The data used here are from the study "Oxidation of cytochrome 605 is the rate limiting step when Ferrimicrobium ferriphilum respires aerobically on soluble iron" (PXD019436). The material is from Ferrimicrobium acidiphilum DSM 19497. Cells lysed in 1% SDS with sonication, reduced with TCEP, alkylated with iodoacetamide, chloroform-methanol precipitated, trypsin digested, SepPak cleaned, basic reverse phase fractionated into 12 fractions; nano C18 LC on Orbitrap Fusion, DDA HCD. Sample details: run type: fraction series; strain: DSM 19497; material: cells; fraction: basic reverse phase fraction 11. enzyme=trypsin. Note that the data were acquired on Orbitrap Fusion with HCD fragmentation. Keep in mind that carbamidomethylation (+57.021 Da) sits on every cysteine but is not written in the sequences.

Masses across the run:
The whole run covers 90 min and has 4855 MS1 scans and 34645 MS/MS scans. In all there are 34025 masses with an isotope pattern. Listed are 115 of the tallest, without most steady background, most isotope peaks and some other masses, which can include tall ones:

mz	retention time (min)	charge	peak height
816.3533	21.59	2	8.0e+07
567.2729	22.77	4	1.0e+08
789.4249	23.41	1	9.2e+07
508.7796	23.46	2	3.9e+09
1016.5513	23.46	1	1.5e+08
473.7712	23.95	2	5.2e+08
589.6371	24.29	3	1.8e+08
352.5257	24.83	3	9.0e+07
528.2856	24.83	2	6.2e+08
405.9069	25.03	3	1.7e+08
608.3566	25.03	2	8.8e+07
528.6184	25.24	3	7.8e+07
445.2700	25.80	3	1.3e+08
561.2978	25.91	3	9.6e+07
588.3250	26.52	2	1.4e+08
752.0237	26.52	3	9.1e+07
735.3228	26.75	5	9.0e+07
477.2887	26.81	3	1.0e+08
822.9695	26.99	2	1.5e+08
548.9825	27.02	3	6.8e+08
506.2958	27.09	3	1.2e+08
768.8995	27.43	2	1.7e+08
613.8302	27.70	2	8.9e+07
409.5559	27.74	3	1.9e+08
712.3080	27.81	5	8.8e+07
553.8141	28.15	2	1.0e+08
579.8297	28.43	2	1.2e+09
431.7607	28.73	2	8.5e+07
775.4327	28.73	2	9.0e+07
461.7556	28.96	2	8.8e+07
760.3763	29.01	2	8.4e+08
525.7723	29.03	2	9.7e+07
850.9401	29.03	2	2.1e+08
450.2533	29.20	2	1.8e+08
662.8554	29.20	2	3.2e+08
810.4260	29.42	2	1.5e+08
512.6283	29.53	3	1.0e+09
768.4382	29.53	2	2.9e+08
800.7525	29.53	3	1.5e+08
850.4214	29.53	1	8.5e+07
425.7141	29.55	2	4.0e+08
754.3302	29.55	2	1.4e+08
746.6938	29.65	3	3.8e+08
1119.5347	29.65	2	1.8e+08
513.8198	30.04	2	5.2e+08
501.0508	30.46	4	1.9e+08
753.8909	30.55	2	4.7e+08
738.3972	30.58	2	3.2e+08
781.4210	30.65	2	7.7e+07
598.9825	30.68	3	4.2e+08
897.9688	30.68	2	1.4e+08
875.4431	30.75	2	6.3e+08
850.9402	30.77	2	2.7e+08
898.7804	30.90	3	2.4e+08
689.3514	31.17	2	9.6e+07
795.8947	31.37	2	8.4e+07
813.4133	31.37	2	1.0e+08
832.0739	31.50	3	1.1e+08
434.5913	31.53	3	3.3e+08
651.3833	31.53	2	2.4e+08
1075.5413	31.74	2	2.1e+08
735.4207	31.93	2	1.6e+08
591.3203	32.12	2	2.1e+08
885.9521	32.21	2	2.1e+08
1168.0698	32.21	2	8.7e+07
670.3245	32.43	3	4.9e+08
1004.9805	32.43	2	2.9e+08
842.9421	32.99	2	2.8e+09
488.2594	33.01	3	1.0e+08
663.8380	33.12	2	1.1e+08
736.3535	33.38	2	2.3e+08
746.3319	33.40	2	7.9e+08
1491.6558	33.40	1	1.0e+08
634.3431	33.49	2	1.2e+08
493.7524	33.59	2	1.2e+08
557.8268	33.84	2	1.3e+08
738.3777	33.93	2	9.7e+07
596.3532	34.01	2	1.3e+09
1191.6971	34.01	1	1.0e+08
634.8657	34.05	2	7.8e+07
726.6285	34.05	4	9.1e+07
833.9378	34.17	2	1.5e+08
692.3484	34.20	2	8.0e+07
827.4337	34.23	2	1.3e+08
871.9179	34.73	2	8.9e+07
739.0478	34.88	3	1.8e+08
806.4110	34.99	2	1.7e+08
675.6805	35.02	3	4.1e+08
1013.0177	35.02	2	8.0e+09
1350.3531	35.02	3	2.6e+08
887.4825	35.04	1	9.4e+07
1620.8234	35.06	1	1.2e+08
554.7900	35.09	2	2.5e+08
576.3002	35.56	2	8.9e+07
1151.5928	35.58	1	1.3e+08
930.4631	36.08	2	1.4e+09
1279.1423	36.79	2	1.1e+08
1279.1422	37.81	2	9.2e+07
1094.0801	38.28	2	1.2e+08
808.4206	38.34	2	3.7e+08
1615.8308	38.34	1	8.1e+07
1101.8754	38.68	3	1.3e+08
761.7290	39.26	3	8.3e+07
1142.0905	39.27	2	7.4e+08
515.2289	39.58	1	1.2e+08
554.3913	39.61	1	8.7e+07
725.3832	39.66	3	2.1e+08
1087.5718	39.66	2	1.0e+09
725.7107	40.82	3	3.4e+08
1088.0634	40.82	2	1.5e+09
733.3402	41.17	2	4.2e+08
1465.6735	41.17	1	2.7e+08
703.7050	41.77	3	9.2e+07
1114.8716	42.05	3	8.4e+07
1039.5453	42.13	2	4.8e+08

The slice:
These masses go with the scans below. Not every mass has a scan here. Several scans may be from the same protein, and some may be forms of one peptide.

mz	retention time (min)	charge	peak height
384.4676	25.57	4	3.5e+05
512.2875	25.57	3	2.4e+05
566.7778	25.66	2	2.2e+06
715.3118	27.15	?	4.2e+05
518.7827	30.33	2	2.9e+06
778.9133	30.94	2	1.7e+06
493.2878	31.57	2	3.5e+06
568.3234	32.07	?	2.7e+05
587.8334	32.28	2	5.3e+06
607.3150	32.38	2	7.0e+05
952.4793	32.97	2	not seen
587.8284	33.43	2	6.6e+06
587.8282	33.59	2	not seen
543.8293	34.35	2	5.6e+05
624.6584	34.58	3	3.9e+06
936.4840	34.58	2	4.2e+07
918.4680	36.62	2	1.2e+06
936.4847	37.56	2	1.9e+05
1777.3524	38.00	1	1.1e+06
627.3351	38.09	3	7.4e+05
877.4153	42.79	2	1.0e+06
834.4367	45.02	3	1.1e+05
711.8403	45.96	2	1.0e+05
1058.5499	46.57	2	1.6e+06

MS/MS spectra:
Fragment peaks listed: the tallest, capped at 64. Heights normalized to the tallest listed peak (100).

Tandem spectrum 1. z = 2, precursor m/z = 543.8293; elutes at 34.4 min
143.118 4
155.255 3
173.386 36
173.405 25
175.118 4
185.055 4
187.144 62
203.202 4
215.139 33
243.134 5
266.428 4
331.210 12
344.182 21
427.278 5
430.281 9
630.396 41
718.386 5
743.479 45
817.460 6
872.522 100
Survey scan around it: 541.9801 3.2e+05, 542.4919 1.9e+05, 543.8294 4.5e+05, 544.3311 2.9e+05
Top hit: TLELSLVGVR
P(correct): 99%
Peak identities:
  175.118 y1
  187.144 a2
  215.139 b2
  243.134 LE internal
  331.210 y3
  344.182 b3
  430.281 y4
  630.396 y6
  743.479 y7
  872.522 y8

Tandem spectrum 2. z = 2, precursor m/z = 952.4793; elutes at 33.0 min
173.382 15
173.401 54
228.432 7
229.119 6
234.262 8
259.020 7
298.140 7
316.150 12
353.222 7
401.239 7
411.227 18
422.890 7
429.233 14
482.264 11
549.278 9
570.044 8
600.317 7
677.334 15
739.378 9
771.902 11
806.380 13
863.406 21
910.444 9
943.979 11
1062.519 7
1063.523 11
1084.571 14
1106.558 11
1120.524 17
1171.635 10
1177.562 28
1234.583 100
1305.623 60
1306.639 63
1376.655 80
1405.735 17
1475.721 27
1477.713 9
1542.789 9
Top hit: VESIVAAGGGSLGEGAVW[Dioxidation]GR
P(correct): 85%
Peak identities:
  229.119 b2
  298.140 b3-H2O
  316.150 b3
  401.239 a4
  411.227 b4-H2O
  429.233 b4
  549.278 y4
  677.334 y6
  806.380 y7
  863.406 y8
  943.979 parent-NH3++
  1063.523 y10
  1120.524 y11
  1177.562 y12
  1234.583 y13
  1305.623 y14
  1376.655 y15
  1475.721 y16

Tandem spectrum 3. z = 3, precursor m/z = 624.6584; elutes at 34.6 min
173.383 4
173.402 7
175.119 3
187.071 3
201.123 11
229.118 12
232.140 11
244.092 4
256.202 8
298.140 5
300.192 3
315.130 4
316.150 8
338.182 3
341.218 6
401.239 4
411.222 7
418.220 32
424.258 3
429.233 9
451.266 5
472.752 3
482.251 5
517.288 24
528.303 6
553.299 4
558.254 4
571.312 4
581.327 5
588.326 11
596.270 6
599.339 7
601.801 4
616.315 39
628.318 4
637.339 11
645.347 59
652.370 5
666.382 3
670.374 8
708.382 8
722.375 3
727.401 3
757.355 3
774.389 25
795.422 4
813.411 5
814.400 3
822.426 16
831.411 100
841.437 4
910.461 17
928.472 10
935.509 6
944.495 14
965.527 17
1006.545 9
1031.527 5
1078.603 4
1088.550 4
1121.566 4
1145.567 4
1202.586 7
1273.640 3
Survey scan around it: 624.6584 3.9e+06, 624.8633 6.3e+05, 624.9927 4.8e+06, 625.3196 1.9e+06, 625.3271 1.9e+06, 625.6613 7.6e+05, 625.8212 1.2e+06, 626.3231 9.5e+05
Relative to scan 2, this peptide measures about 31.99 Da lighter. Recurring here: that scan's b2, b3 and b4. Moved by the same mass: scan 2's y4 to 517.288, y6 to 645.347, y7 to 774.389, y8 to 831.411, y10 to 1031.527.
Top hit: VESIVAAGGGSLGEGAVWGR
P(correct): 99%
Peak identities:
  175.119 y1
  187.071 GE internal
  201.123 a2
  229.118 b2
  232.140 y2
  298.140 b3-H2O
  300.192 SIV internal
  316.150 b3
  401.239 a4
  411.222 b4-H2O
  418.220 y3
  429.233 b4
  472.752 y9++
  517.288 y4
  528.303 b5
  581.327 b6-H2O
  588.326 y5
  599.339 b6
  601.801 y13++
  628.318 y6-NH3
  645.347 y6
  652.370 b7-H2O
  670.374 b7
  722.375 y16++
  727.401 b8
  757.355 y7-NH3
  774.389 y7
  822.426 y18++
  831.411 y8
  841.437 b10
  910.461 b11-H2O
  928.472 b11
  944.495 y9
  1031.527 y10
  1088.550 y11
  1145.567 y12
  1202.586 y13
  1273.640 y14
Likely also present: QDALNAWIYR [z=2] - b2 244.092, b3 315.130, y2 338.182, y3 451.266, y5 708.382, y7 935.509, y8 1006.545, y9 1121.566

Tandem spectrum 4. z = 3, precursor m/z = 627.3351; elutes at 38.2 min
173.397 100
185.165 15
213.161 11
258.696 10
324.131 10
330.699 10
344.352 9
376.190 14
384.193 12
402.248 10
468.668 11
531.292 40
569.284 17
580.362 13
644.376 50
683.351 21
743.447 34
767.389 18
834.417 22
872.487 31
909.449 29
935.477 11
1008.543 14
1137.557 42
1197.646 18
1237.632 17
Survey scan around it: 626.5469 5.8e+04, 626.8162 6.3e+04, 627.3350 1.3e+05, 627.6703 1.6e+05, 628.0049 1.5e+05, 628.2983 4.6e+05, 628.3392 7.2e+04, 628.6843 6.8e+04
Top hit: VIADHFPEVEVLENLR
P(correct): 99%
Peak identities:
  185.165 a2
  213.161 b2
  324.131 ADH internal
  402.248 y3
  531.292 y4
  569.284 b10++
  644.376 y5
  683.351 b6
  743.447 y6
  834.417 y14++
  872.487 y7
  909.449 b8
  1137.557 b10
  1197.646 y10

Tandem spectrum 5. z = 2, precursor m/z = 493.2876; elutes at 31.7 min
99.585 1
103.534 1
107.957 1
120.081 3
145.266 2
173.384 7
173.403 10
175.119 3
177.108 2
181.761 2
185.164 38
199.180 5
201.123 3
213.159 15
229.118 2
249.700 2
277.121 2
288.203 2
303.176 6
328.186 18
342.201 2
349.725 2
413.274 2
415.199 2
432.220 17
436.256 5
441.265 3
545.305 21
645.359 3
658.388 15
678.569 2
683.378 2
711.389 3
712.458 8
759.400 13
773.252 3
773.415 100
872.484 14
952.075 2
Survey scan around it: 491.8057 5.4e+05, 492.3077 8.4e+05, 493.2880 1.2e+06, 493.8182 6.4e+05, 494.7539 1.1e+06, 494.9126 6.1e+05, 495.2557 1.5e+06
Top hit: LVDLLEAGR
P(correct): 99%
Peak identities:
  175.119 y1
  185.164 a2
  201.123 DL-CO internal
  213.159 b2
  229.118 DL internal
  303.176 y3
  328.186 b3
  342.201 DLL internal
  432.220 y4
  545.305 y5
  658.388 y6
  773.415 y7
  872.484 y8

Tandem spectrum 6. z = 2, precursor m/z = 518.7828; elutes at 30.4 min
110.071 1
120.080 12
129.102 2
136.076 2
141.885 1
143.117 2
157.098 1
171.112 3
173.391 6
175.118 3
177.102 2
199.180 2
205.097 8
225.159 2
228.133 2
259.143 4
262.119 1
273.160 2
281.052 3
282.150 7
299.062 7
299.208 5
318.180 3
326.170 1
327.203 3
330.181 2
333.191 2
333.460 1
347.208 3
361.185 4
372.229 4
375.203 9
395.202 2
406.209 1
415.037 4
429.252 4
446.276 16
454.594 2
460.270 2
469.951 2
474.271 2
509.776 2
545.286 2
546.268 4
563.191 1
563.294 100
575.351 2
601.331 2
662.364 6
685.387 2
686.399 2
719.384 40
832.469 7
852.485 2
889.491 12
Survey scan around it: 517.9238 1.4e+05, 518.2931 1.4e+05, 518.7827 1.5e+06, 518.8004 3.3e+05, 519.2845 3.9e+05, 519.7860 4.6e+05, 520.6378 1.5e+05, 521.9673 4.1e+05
Top hit: FGLGVPAGYR
P(correct): 99%
Peak identities:
  120.080 imm. F
  129.102 GV-CO internal
  136.076 imm. Y
  143.117 GL-CO internal
  157.098 GV internal
  171.112 GL internal
  175.118 y1
  177.102 a2
  205.097 b2
  228.133 GLG internal
  282.150 y5++
  318.180 b3
  327.203 GLGV internal
  347.208 a4
  375.203 b4
  395.202 y3
  446.276 a5
  474.271 b5
  509.776 parent-H2O++
  546.268 y5-NH3
  563.294 y5
  662.364 y6
  719.384 y7
  832.469 y8
  889.491 y9

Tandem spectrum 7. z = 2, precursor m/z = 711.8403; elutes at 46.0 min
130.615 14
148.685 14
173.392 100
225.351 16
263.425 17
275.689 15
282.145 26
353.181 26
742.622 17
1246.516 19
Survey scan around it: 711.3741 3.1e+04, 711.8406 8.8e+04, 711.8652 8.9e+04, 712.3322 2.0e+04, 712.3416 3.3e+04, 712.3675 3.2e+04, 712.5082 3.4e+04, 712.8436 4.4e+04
Top hit: unidentified

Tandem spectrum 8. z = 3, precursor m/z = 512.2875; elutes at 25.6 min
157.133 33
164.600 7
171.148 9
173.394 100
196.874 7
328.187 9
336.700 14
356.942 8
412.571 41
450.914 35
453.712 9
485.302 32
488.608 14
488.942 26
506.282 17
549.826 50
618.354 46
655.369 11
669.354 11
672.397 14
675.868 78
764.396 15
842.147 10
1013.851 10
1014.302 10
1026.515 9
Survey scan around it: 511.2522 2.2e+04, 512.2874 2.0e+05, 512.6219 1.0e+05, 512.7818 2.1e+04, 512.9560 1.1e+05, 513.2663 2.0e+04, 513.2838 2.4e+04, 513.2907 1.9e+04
Top hit: AIDHEVVVPFRPR
P(correct): 99%
Peak identities:
  157.133 a2
  328.187 y5-NH3++
  336.700 y5++
  412.571 y10+++
  450.914 y11+++
  485.302 y8++
  488.608 y12+++
  506.282 parent-H2O+++
  549.826 y9++
  618.354 y10++
  655.369 y5-NH3
  672.397 y5
  675.868 y11++
  764.396 b7

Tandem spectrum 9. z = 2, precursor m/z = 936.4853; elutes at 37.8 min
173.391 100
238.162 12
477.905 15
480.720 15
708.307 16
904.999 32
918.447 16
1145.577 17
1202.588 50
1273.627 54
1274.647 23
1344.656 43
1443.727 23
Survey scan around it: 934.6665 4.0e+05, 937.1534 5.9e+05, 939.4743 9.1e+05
Same neutral mass as scan 3, in a different charge state, but 3 min later. The peaks in common include scan 3's y12, y13 and y14.
Top hit: VESIVAAGGGSLGEGAVWGR
P(correct): 90%
Peak identities:
  1145.577 y12
  1202.588 y13
  1273.627 y14
  1344.656 y15
  1443.727 y16

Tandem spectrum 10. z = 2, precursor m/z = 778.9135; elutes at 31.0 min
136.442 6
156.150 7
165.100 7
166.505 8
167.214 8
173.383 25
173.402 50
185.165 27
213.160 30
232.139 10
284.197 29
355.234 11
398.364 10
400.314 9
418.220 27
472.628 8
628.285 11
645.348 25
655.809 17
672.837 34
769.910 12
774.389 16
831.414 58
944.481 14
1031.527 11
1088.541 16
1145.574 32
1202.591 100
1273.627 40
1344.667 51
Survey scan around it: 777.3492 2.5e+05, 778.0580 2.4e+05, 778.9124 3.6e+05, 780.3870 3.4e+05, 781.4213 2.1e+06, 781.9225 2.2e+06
Relative to scan 3, the neutral mass is about 315.14 Da lighter. Shared peaks include scan 3's y6, y7, y8, y10, y11, y12, y13 and y14. Moved by the same mass: that scan's b5 to 213.160 (b2 here), b6 to 284.197 (b3 here), b7 to 355.234 (b4 here).
Top hit: IVAAGGGSLGEGAVWGR
P(correct): 99%
Peak identities:
  185.165 a2
  213.160 b2
  232.139 y2
  284.197 b3
  355.234 b4
  418.220 y3
  645.348 y6
  672.837 y15++
  769.910 parent-H2O++
  774.389 y7
  831.414 y8
  1031.527 y10
  1088.541 y11
  1145.574 y12
  1202.591 y13
  1273.627 y14
  1344.667 y15

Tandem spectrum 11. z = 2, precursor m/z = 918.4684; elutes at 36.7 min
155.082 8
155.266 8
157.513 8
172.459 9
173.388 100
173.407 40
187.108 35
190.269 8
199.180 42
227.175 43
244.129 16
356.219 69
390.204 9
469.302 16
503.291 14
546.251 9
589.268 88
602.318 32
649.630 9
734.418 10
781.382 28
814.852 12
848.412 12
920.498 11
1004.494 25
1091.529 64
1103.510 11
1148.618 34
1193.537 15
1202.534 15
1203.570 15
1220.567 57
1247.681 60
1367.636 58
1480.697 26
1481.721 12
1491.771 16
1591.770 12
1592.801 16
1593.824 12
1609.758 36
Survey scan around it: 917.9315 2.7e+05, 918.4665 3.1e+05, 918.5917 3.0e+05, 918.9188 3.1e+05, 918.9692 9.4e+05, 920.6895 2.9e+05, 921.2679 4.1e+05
Top hit: LIELFESSDSLKETGPA
P(correct): 99%
Peak identities:
  155.082 GP internal
  187.108 y2
  199.180 a2
  227.175 b2
  244.129 y3
  356.219 b3
  390.204 ELF internal
  469.302 b4
  503.291 IELF internal
  602.318 y6
  1004.494 y10
  1091.529 y11
  1103.510 b10-H2O
  1220.567 y12
  1367.636 y13
  1480.697 y14
  1491.771 b13
  1591.770 y15-H2O
  1592.801 b14
  1609.758 y15

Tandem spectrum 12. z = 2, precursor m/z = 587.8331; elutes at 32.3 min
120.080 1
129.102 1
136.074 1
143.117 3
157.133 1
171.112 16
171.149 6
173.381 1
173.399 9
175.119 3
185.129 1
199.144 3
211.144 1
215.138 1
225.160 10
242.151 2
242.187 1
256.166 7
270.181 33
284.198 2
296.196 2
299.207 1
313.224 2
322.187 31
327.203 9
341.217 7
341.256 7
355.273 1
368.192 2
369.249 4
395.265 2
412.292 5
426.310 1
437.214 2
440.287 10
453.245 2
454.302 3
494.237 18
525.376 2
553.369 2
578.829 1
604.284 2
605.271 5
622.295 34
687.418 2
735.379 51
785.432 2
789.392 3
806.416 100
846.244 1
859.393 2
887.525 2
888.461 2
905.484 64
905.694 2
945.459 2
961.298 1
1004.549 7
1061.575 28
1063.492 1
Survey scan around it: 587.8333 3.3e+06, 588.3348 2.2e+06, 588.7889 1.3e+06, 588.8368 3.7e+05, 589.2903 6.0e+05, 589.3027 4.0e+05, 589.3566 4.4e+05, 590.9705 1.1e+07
Top hit: IGVVALQGDFR
P(correct): 99%
Peak identities:
  120.080 imm. F
  143.117 a2
  157.133 AL-CO internal
  171.112 b2
  171.149 VV-CO internal
  175.119 y1
  185.129 AL internal
  199.144 VV internal
  242.151 LQ internal
  242.187 a3
  256.166 GVV internal
  270.181 b3
  284.198 VAL internal
  322.187 y2
  327.203 GVVA internal
  341.256 a4
  368.192 y6++
  369.249 b4
  412.292 a5
  437.214 y3
  440.287 b5
  453.245 y8++
  494.237 y4
  525.376 a6
  553.369 b6
  578.829 parent-H2O++
  604.284 y5-H2O
  605.271 y5-NH3
  622.295 y5
  735.379 y6
  789.392 y7-NH3
  806.416 y7
  888.461 y8-NH3
  905.484 y8
  1004.549 y9
  1061.575 y10

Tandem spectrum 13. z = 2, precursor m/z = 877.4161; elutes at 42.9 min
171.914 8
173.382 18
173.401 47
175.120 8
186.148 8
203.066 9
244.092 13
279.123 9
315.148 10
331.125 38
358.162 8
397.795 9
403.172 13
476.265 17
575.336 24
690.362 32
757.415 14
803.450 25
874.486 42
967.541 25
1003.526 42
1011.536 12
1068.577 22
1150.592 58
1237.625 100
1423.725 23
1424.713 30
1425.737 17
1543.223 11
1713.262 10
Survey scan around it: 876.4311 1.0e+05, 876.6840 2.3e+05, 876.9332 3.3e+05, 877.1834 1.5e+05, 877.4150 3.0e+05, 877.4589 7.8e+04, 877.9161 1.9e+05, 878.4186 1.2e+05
Top hit: SDQWSFEALDVAVMR
P(correct): 99%
Peak identities:
  175.120 y1
  203.066 b2
  244.092 DQ internal
  315.148 QW internal
  331.125 b3
  476.265 y4
  575.336 y5
  690.362 y6
  803.450 y7
  874.486 y8
  1003.526 y9
  1150.592 y10
  1237.625 y11
  1423.725 y12

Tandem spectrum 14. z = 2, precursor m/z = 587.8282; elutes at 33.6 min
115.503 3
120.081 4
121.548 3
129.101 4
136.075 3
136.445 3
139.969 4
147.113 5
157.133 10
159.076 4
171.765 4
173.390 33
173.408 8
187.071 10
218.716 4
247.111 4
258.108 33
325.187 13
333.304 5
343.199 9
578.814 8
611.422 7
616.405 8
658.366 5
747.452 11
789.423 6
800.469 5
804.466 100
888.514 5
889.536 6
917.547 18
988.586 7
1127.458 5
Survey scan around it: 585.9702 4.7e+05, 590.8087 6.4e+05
Top hit: ADAIGMSGLLVK
P(correct): 99%
Peak identities:
  129.101 y1-H2O
  147.113 y1
  159.076 a2
  187.071 b2
  258.108 b3
  616.405 y6
  804.466 y8
  917.547 y9
  988.586 y10

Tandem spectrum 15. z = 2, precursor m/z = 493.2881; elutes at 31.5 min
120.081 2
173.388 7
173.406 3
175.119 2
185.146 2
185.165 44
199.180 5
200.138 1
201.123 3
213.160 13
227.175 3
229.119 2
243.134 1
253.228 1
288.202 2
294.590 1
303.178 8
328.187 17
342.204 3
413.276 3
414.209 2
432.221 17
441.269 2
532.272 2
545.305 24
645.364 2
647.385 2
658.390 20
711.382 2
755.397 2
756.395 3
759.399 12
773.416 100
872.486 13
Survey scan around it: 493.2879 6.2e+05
Same precursor as scan 5 and at about the same time. The peaks in common include scan 5's b3, y1, y3, y4, y5, y6, y7 and y8.
Top hit: LVDLLEAGR
P(correct): 99%
Peak identities:
  175.119 y1
  185.165 a2
  199.180 LL-CO internal
  201.123 DL-CO internal
  213.160 b2
  227.175 LL internal
  229.119 DL internal
  243.134 LE internal
  303.178 y3
  328.187 b3
  342.204 DLL internal
  413.276 a4
  414.209 y4-H2O
  432.221 y4
  441.269 b4
  545.305 y5
  658.390 y6
  756.395 y7-NH3
  773.416 y7
  872.486 y8

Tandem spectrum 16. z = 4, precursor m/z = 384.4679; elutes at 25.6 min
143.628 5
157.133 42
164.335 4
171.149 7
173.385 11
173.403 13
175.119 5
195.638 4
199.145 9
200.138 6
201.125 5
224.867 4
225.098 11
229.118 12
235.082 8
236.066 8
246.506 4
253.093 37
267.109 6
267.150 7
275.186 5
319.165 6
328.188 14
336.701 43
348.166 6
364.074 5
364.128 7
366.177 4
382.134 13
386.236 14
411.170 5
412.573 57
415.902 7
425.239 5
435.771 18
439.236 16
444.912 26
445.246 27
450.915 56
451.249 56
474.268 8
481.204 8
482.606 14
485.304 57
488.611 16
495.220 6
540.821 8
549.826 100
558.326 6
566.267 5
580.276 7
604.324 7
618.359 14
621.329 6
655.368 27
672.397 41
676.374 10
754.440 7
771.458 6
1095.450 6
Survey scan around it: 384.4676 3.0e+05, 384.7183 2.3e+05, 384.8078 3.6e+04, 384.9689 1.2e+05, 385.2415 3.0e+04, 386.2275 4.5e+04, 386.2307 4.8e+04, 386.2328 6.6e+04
Same neutral mass as scan 8, at another charge and at about the same time. Recurring here: that scan's y5, y5++, y8++, y9++, y10++, y10+++, y11+++ and y12+++.
Top hit: AIDHEVVVPFRPR
P(correct): 99%
Peak identities:
  157.133 a2
  171.149 VV-CO internal
  175.119 y1
  199.145 VV internal
  201.125 ID-CO internal
  225.098 DH-CO internal
  229.118 ID internal
  253.093 DH internal
  267.109 HE internal
  328.188 y5-NH3++
  336.701 y5++
  364.128 DHE-H2O internal
  366.177 IDH internal
  382.134 DHE internal
  386.236 y6++
  412.573 y10+++
  435.771 y7++
  450.915 y11+++
  451.249 y11+++ isotope
  481.204 DHEV internal
  485.304 y8++
  488.611 y12+++
  495.220 IDHE internal
  540.821 y9-H2O++
  549.826 y9++
  618.359 y10++
  655.368 y5-NH3
  672.397 y5
  754.440 y6-NH3
  771.458 y6

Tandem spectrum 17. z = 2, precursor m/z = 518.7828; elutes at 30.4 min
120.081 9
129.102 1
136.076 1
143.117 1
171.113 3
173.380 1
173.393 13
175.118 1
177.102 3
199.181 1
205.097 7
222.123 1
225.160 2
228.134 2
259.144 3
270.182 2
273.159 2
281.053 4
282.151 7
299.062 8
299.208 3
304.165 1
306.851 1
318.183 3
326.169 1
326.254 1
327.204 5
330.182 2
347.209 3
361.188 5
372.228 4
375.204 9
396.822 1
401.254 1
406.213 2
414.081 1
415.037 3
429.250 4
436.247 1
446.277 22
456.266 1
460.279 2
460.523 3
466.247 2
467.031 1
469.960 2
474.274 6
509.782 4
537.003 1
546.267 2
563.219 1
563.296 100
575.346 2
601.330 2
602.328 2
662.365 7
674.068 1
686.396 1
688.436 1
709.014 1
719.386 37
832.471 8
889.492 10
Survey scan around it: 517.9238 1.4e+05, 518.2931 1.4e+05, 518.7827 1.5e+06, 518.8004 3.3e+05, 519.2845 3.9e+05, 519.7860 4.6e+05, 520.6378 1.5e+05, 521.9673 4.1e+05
Same precursor as scan 6 and at about the same time. Recurring here: that scan's b5, y1, y5, y5++, y6, y7, y8 and y9.
Top hit: FGLGVPAGYR
P(correct): 99%
Peak identities:
  120.081 imm. F
  136.076 imm. Y
  143.117 GL-CO internal
  171.113 GL internal
  175.118 y1
  177.102 a2
  205.097 b2
  228.134 GLG internal
  270.182 LGV internal
  282.151 y5++
  318.183 b3
  327.204 GLGV internal
  347.209 a4
  375.204 b4
  446.277 a5
  456.266 b5-H2O
  466.247 y4
  474.274 b5
  509.782 parent-H2O++
  546.267 y5-NH3
  563.296 y5
  662.365 y6
  719.386 y7
  832.471 y8
  889.492 y9

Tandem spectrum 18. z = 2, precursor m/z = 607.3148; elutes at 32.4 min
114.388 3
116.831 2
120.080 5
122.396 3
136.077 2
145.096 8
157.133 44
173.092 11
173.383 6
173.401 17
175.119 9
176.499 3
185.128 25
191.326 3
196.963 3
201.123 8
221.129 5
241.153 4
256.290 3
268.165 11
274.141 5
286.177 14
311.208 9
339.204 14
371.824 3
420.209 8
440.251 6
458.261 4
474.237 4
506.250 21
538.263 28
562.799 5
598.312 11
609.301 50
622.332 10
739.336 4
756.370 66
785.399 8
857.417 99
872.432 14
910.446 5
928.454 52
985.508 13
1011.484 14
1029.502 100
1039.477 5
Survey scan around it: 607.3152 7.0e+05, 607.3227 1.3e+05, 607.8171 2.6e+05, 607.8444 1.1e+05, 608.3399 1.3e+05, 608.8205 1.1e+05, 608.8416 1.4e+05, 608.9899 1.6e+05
Top hit: ALTATFASFER
P(correct): 99%
Peak identities:
  120.080 imm. F
  145.096 TA-CO internal
  157.133 a2
  173.092 TA internal
  175.119 y1
  185.128 b2
  268.165 b3-H2O
  274.141 TAT internal
  286.177 b3
  339.204 b4-H2O
  420.209 y7-H2O++
  440.251 b5-H2O
  458.261 b5
  506.250 y9-H2O++
  538.263 y4
  598.312 parent-H2O++
  609.301 y5
  739.336 y6-NH3
  756.370 y6
  857.417 y7
  910.446 y8-H2O
  928.454 y8
  1011.484 y9-H2O
  1029.502 y9

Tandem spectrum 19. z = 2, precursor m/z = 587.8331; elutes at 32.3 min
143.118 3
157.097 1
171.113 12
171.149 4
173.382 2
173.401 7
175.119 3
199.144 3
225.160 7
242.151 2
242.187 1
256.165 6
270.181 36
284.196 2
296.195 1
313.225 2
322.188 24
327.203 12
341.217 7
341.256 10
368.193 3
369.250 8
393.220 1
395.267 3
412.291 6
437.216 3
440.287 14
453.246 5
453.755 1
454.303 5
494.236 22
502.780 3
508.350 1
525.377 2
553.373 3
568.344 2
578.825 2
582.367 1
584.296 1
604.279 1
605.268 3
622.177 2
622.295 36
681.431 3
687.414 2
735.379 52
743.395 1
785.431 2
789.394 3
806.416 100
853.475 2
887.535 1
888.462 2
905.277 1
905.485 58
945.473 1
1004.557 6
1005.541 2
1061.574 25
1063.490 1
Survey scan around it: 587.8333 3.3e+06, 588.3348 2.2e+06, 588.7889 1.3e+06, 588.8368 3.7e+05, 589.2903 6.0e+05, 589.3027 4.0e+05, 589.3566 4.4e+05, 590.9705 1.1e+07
The same precursor as scan 12 and at about the same time. Recurring here: scan 12's y5, y6, y6++, y7, y8, y8++, y9 and y10.
Top hit: IGVVALQGDFR
P(correct): 99%
Peak identities:
  143.118 a2
  157.097 GV internal
  171.113 b2
  171.149 VV-CO internal
  175.119 y1
  199.144 VV internal
  242.151 LQ internal
  242.187 a3
  256.165 GVV internal
  270.181 b3
  284.196 VAL internal
  322.188 y2
  327.203 GVVA internal
  341.256 a4
  368.193 y6++
  369.250 b4
  412.291 a5
  437.216 y3
  440.287 b5
  453.246 y8++
  494.236 y4
  502.780 y9++
  525.377 a6
  553.373 b6
  578.825 parent-H2O++
  604.279 y5-H2O
  605.268 y5-NH3
  622.295 y5
  681.431 b7
  735.379 y6
  789.394 y7-NH3
  806.416 y7
  853.475 b9
  888.462 y8-NH3
  905.485 y8
  1004.557 y9
  1061.574 y10

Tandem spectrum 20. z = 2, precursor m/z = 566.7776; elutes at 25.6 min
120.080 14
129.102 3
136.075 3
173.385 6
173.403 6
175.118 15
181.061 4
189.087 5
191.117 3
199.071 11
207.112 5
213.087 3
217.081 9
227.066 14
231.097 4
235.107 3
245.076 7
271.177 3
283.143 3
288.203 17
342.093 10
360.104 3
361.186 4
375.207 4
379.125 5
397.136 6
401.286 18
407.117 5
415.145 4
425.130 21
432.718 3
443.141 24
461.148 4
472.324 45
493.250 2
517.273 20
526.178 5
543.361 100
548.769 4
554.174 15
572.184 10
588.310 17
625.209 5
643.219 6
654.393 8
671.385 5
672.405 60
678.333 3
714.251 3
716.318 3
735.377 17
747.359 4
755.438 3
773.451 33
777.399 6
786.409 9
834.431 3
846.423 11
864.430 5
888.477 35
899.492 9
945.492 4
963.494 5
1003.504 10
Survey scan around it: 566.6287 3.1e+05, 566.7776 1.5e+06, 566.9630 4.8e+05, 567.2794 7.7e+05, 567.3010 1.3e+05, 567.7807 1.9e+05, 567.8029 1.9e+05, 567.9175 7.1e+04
Top hit: EDDTEAAILR
P(correct): 99%
Peak identities:
  175.118 y1
  213.087 TE-H2O internal
  217.081 a2
  227.066 b2-H2O
  231.097 TE internal
  245.076 b2
  271.177 y2-NH3
  288.203 y2
  342.093 b3-H2O
  360.104 b3
  401.286 y3
  443.141 b4-H2O
  461.148 b4
  472.324 y4
  493.250 y9-H2O++
  543.361 y5
  572.184 b5-H2O
  643.219 b6-H2O
  654.393 y6-H2O
  672.405 y6
  714.251 b7-H2O
  755.438 y7-H2O
  773.451 y7
  888.477 y8
  1003.504 y9

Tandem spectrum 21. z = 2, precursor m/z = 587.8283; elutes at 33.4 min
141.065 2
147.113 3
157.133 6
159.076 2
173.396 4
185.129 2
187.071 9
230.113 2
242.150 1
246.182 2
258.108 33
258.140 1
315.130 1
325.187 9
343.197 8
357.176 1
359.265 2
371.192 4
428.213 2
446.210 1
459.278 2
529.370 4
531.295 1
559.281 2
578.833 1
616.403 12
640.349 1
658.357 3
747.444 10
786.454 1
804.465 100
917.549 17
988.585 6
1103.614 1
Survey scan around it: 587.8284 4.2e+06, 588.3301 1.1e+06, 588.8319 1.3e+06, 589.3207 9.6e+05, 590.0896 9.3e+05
The same precursor as scan 14 and at about the same time. The peaks in common include scan 14's b2, b3, y1, y6, y8, y9 and y10.
Top hit: ADAIGMSGLLVK
P(correct): 99%
Peak identities:
  147.113 y1
  157.133 AI-CO internal
  159.076 a2
  185.129 AI internal
  187.071 b2
  230.113 a3
  242.150 AIG internal
  246.182 y2
  258.108 b3
  343.197 a4
  357.176 DAIG internal
  359.265 y3
  371.192 b4
  428.213 b5
  459.278 y9++
  529.370 y5
  616.403 y6
  747.444 y7
  786.454 y8-H2O
  804.465 y8
  917.549 y9
  988.585 y10
  1103.614 y11

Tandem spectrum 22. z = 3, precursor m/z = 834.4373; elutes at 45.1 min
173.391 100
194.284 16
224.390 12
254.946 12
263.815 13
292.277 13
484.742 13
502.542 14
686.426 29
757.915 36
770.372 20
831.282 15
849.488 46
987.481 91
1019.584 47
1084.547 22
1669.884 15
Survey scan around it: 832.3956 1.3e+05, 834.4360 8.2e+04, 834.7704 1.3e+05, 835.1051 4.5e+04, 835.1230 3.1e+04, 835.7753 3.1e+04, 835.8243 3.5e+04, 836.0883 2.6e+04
Top hit: YPIAIGADADPPETAGLYLLEGVR
P(correct): 60%
Peak identities:
  686.426 y6
  757.915 y14++
  849.488 y7
  987.481 b10
  1019.584 y9
  1084.547 b11

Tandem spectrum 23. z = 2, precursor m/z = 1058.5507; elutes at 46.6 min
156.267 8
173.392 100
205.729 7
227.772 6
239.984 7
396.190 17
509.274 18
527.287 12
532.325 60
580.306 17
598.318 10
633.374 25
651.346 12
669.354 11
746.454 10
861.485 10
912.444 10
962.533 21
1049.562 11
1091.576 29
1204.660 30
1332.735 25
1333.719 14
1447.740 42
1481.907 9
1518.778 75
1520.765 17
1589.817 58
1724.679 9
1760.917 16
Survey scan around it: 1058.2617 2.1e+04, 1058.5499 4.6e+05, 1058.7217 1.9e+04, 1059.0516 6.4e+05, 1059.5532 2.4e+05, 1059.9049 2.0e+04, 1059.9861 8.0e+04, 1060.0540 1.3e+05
Top hit: unassigned

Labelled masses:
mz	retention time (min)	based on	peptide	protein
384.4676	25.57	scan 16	AIDHEVVVPFRPR	mfd
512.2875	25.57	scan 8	AIDHEVVVPFRPR	mfd
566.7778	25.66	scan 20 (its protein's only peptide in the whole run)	EDDTEAAILR	adk (rests on one peptide)
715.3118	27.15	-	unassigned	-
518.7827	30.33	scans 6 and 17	FGLGVPAGYR	pgk
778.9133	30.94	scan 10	IVAAGGGSLGEGAVWGR	rpsF
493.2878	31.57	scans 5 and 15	LVDLLEAGR	metH
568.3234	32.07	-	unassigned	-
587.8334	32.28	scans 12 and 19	IGVVALQGDFR	pdxT
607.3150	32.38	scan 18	ALTATFASFER	mfd
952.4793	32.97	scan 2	VESIVAAGGGSLGEGAVW[Dioxidation]GR	rpsF
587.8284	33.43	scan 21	ADAIGMSGLLVK	metH
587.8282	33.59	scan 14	ADAIGMSGLLVK	metH
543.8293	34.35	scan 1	TLELSLVGVR	mfd
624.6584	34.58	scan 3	VESIVAAGGGSLGEGAVWGR	rpsF
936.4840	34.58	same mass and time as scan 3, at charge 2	VESIVAAGGGSLGEGAVWGR	rpsF
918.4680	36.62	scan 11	LIELFESSDSLKETGPA	metH
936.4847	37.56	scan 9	VESIVAAGGGSLGEGAVWGR	rpsF
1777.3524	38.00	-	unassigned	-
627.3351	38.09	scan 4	VIADHFPEVEVLENLR	pgk
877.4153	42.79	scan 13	SDQWSFEALDVAVMR	pdxT
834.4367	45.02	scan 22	YPIAIGADADPPETAGLYLLEGVR (uncertain)	mfd, if the peptide is right
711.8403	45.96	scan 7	unassigned	-
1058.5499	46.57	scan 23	unassigned	-

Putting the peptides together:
- Scans 1, 8, 16 and 18: 3 peptides of Transcription-repair-coupling factor (mfd, A0A0D8FXS6). These scans cover residues 384-394, 745-754 and 1095-1107 of its 1126 residues. Scan 22 may belong here too.
- Scans 2, 3, 9 and 10: 2 peptides of Small ribosomal subunit protein bS6 (rpsF, A0A0D8FV68). These scans cover residues 36-55 of its 121 residues.
- Scans 4, 6 and 17: 2 peptides of Phosphoglycerate kinase (pgk, A0A0D8FUS2). These scans cover residues 87-102 and 266-275 of its 380 residues.
- Scans 5, 11, 14, 15 and 21: 3 peptides of Methionine synthase (metH, A0A0D8FYZ1). These scans cover residues 612-628, 771-782 and 1113-1121 of its 1153 residues.
- Scans 12, 13 and 19: 2 peptides of Pyridoxal 5'-phosphate synthase subunit PdxT (pdxT, A0A0D8FXA7). These scans cover residues 4-14 and 94-108 of its 197 residues.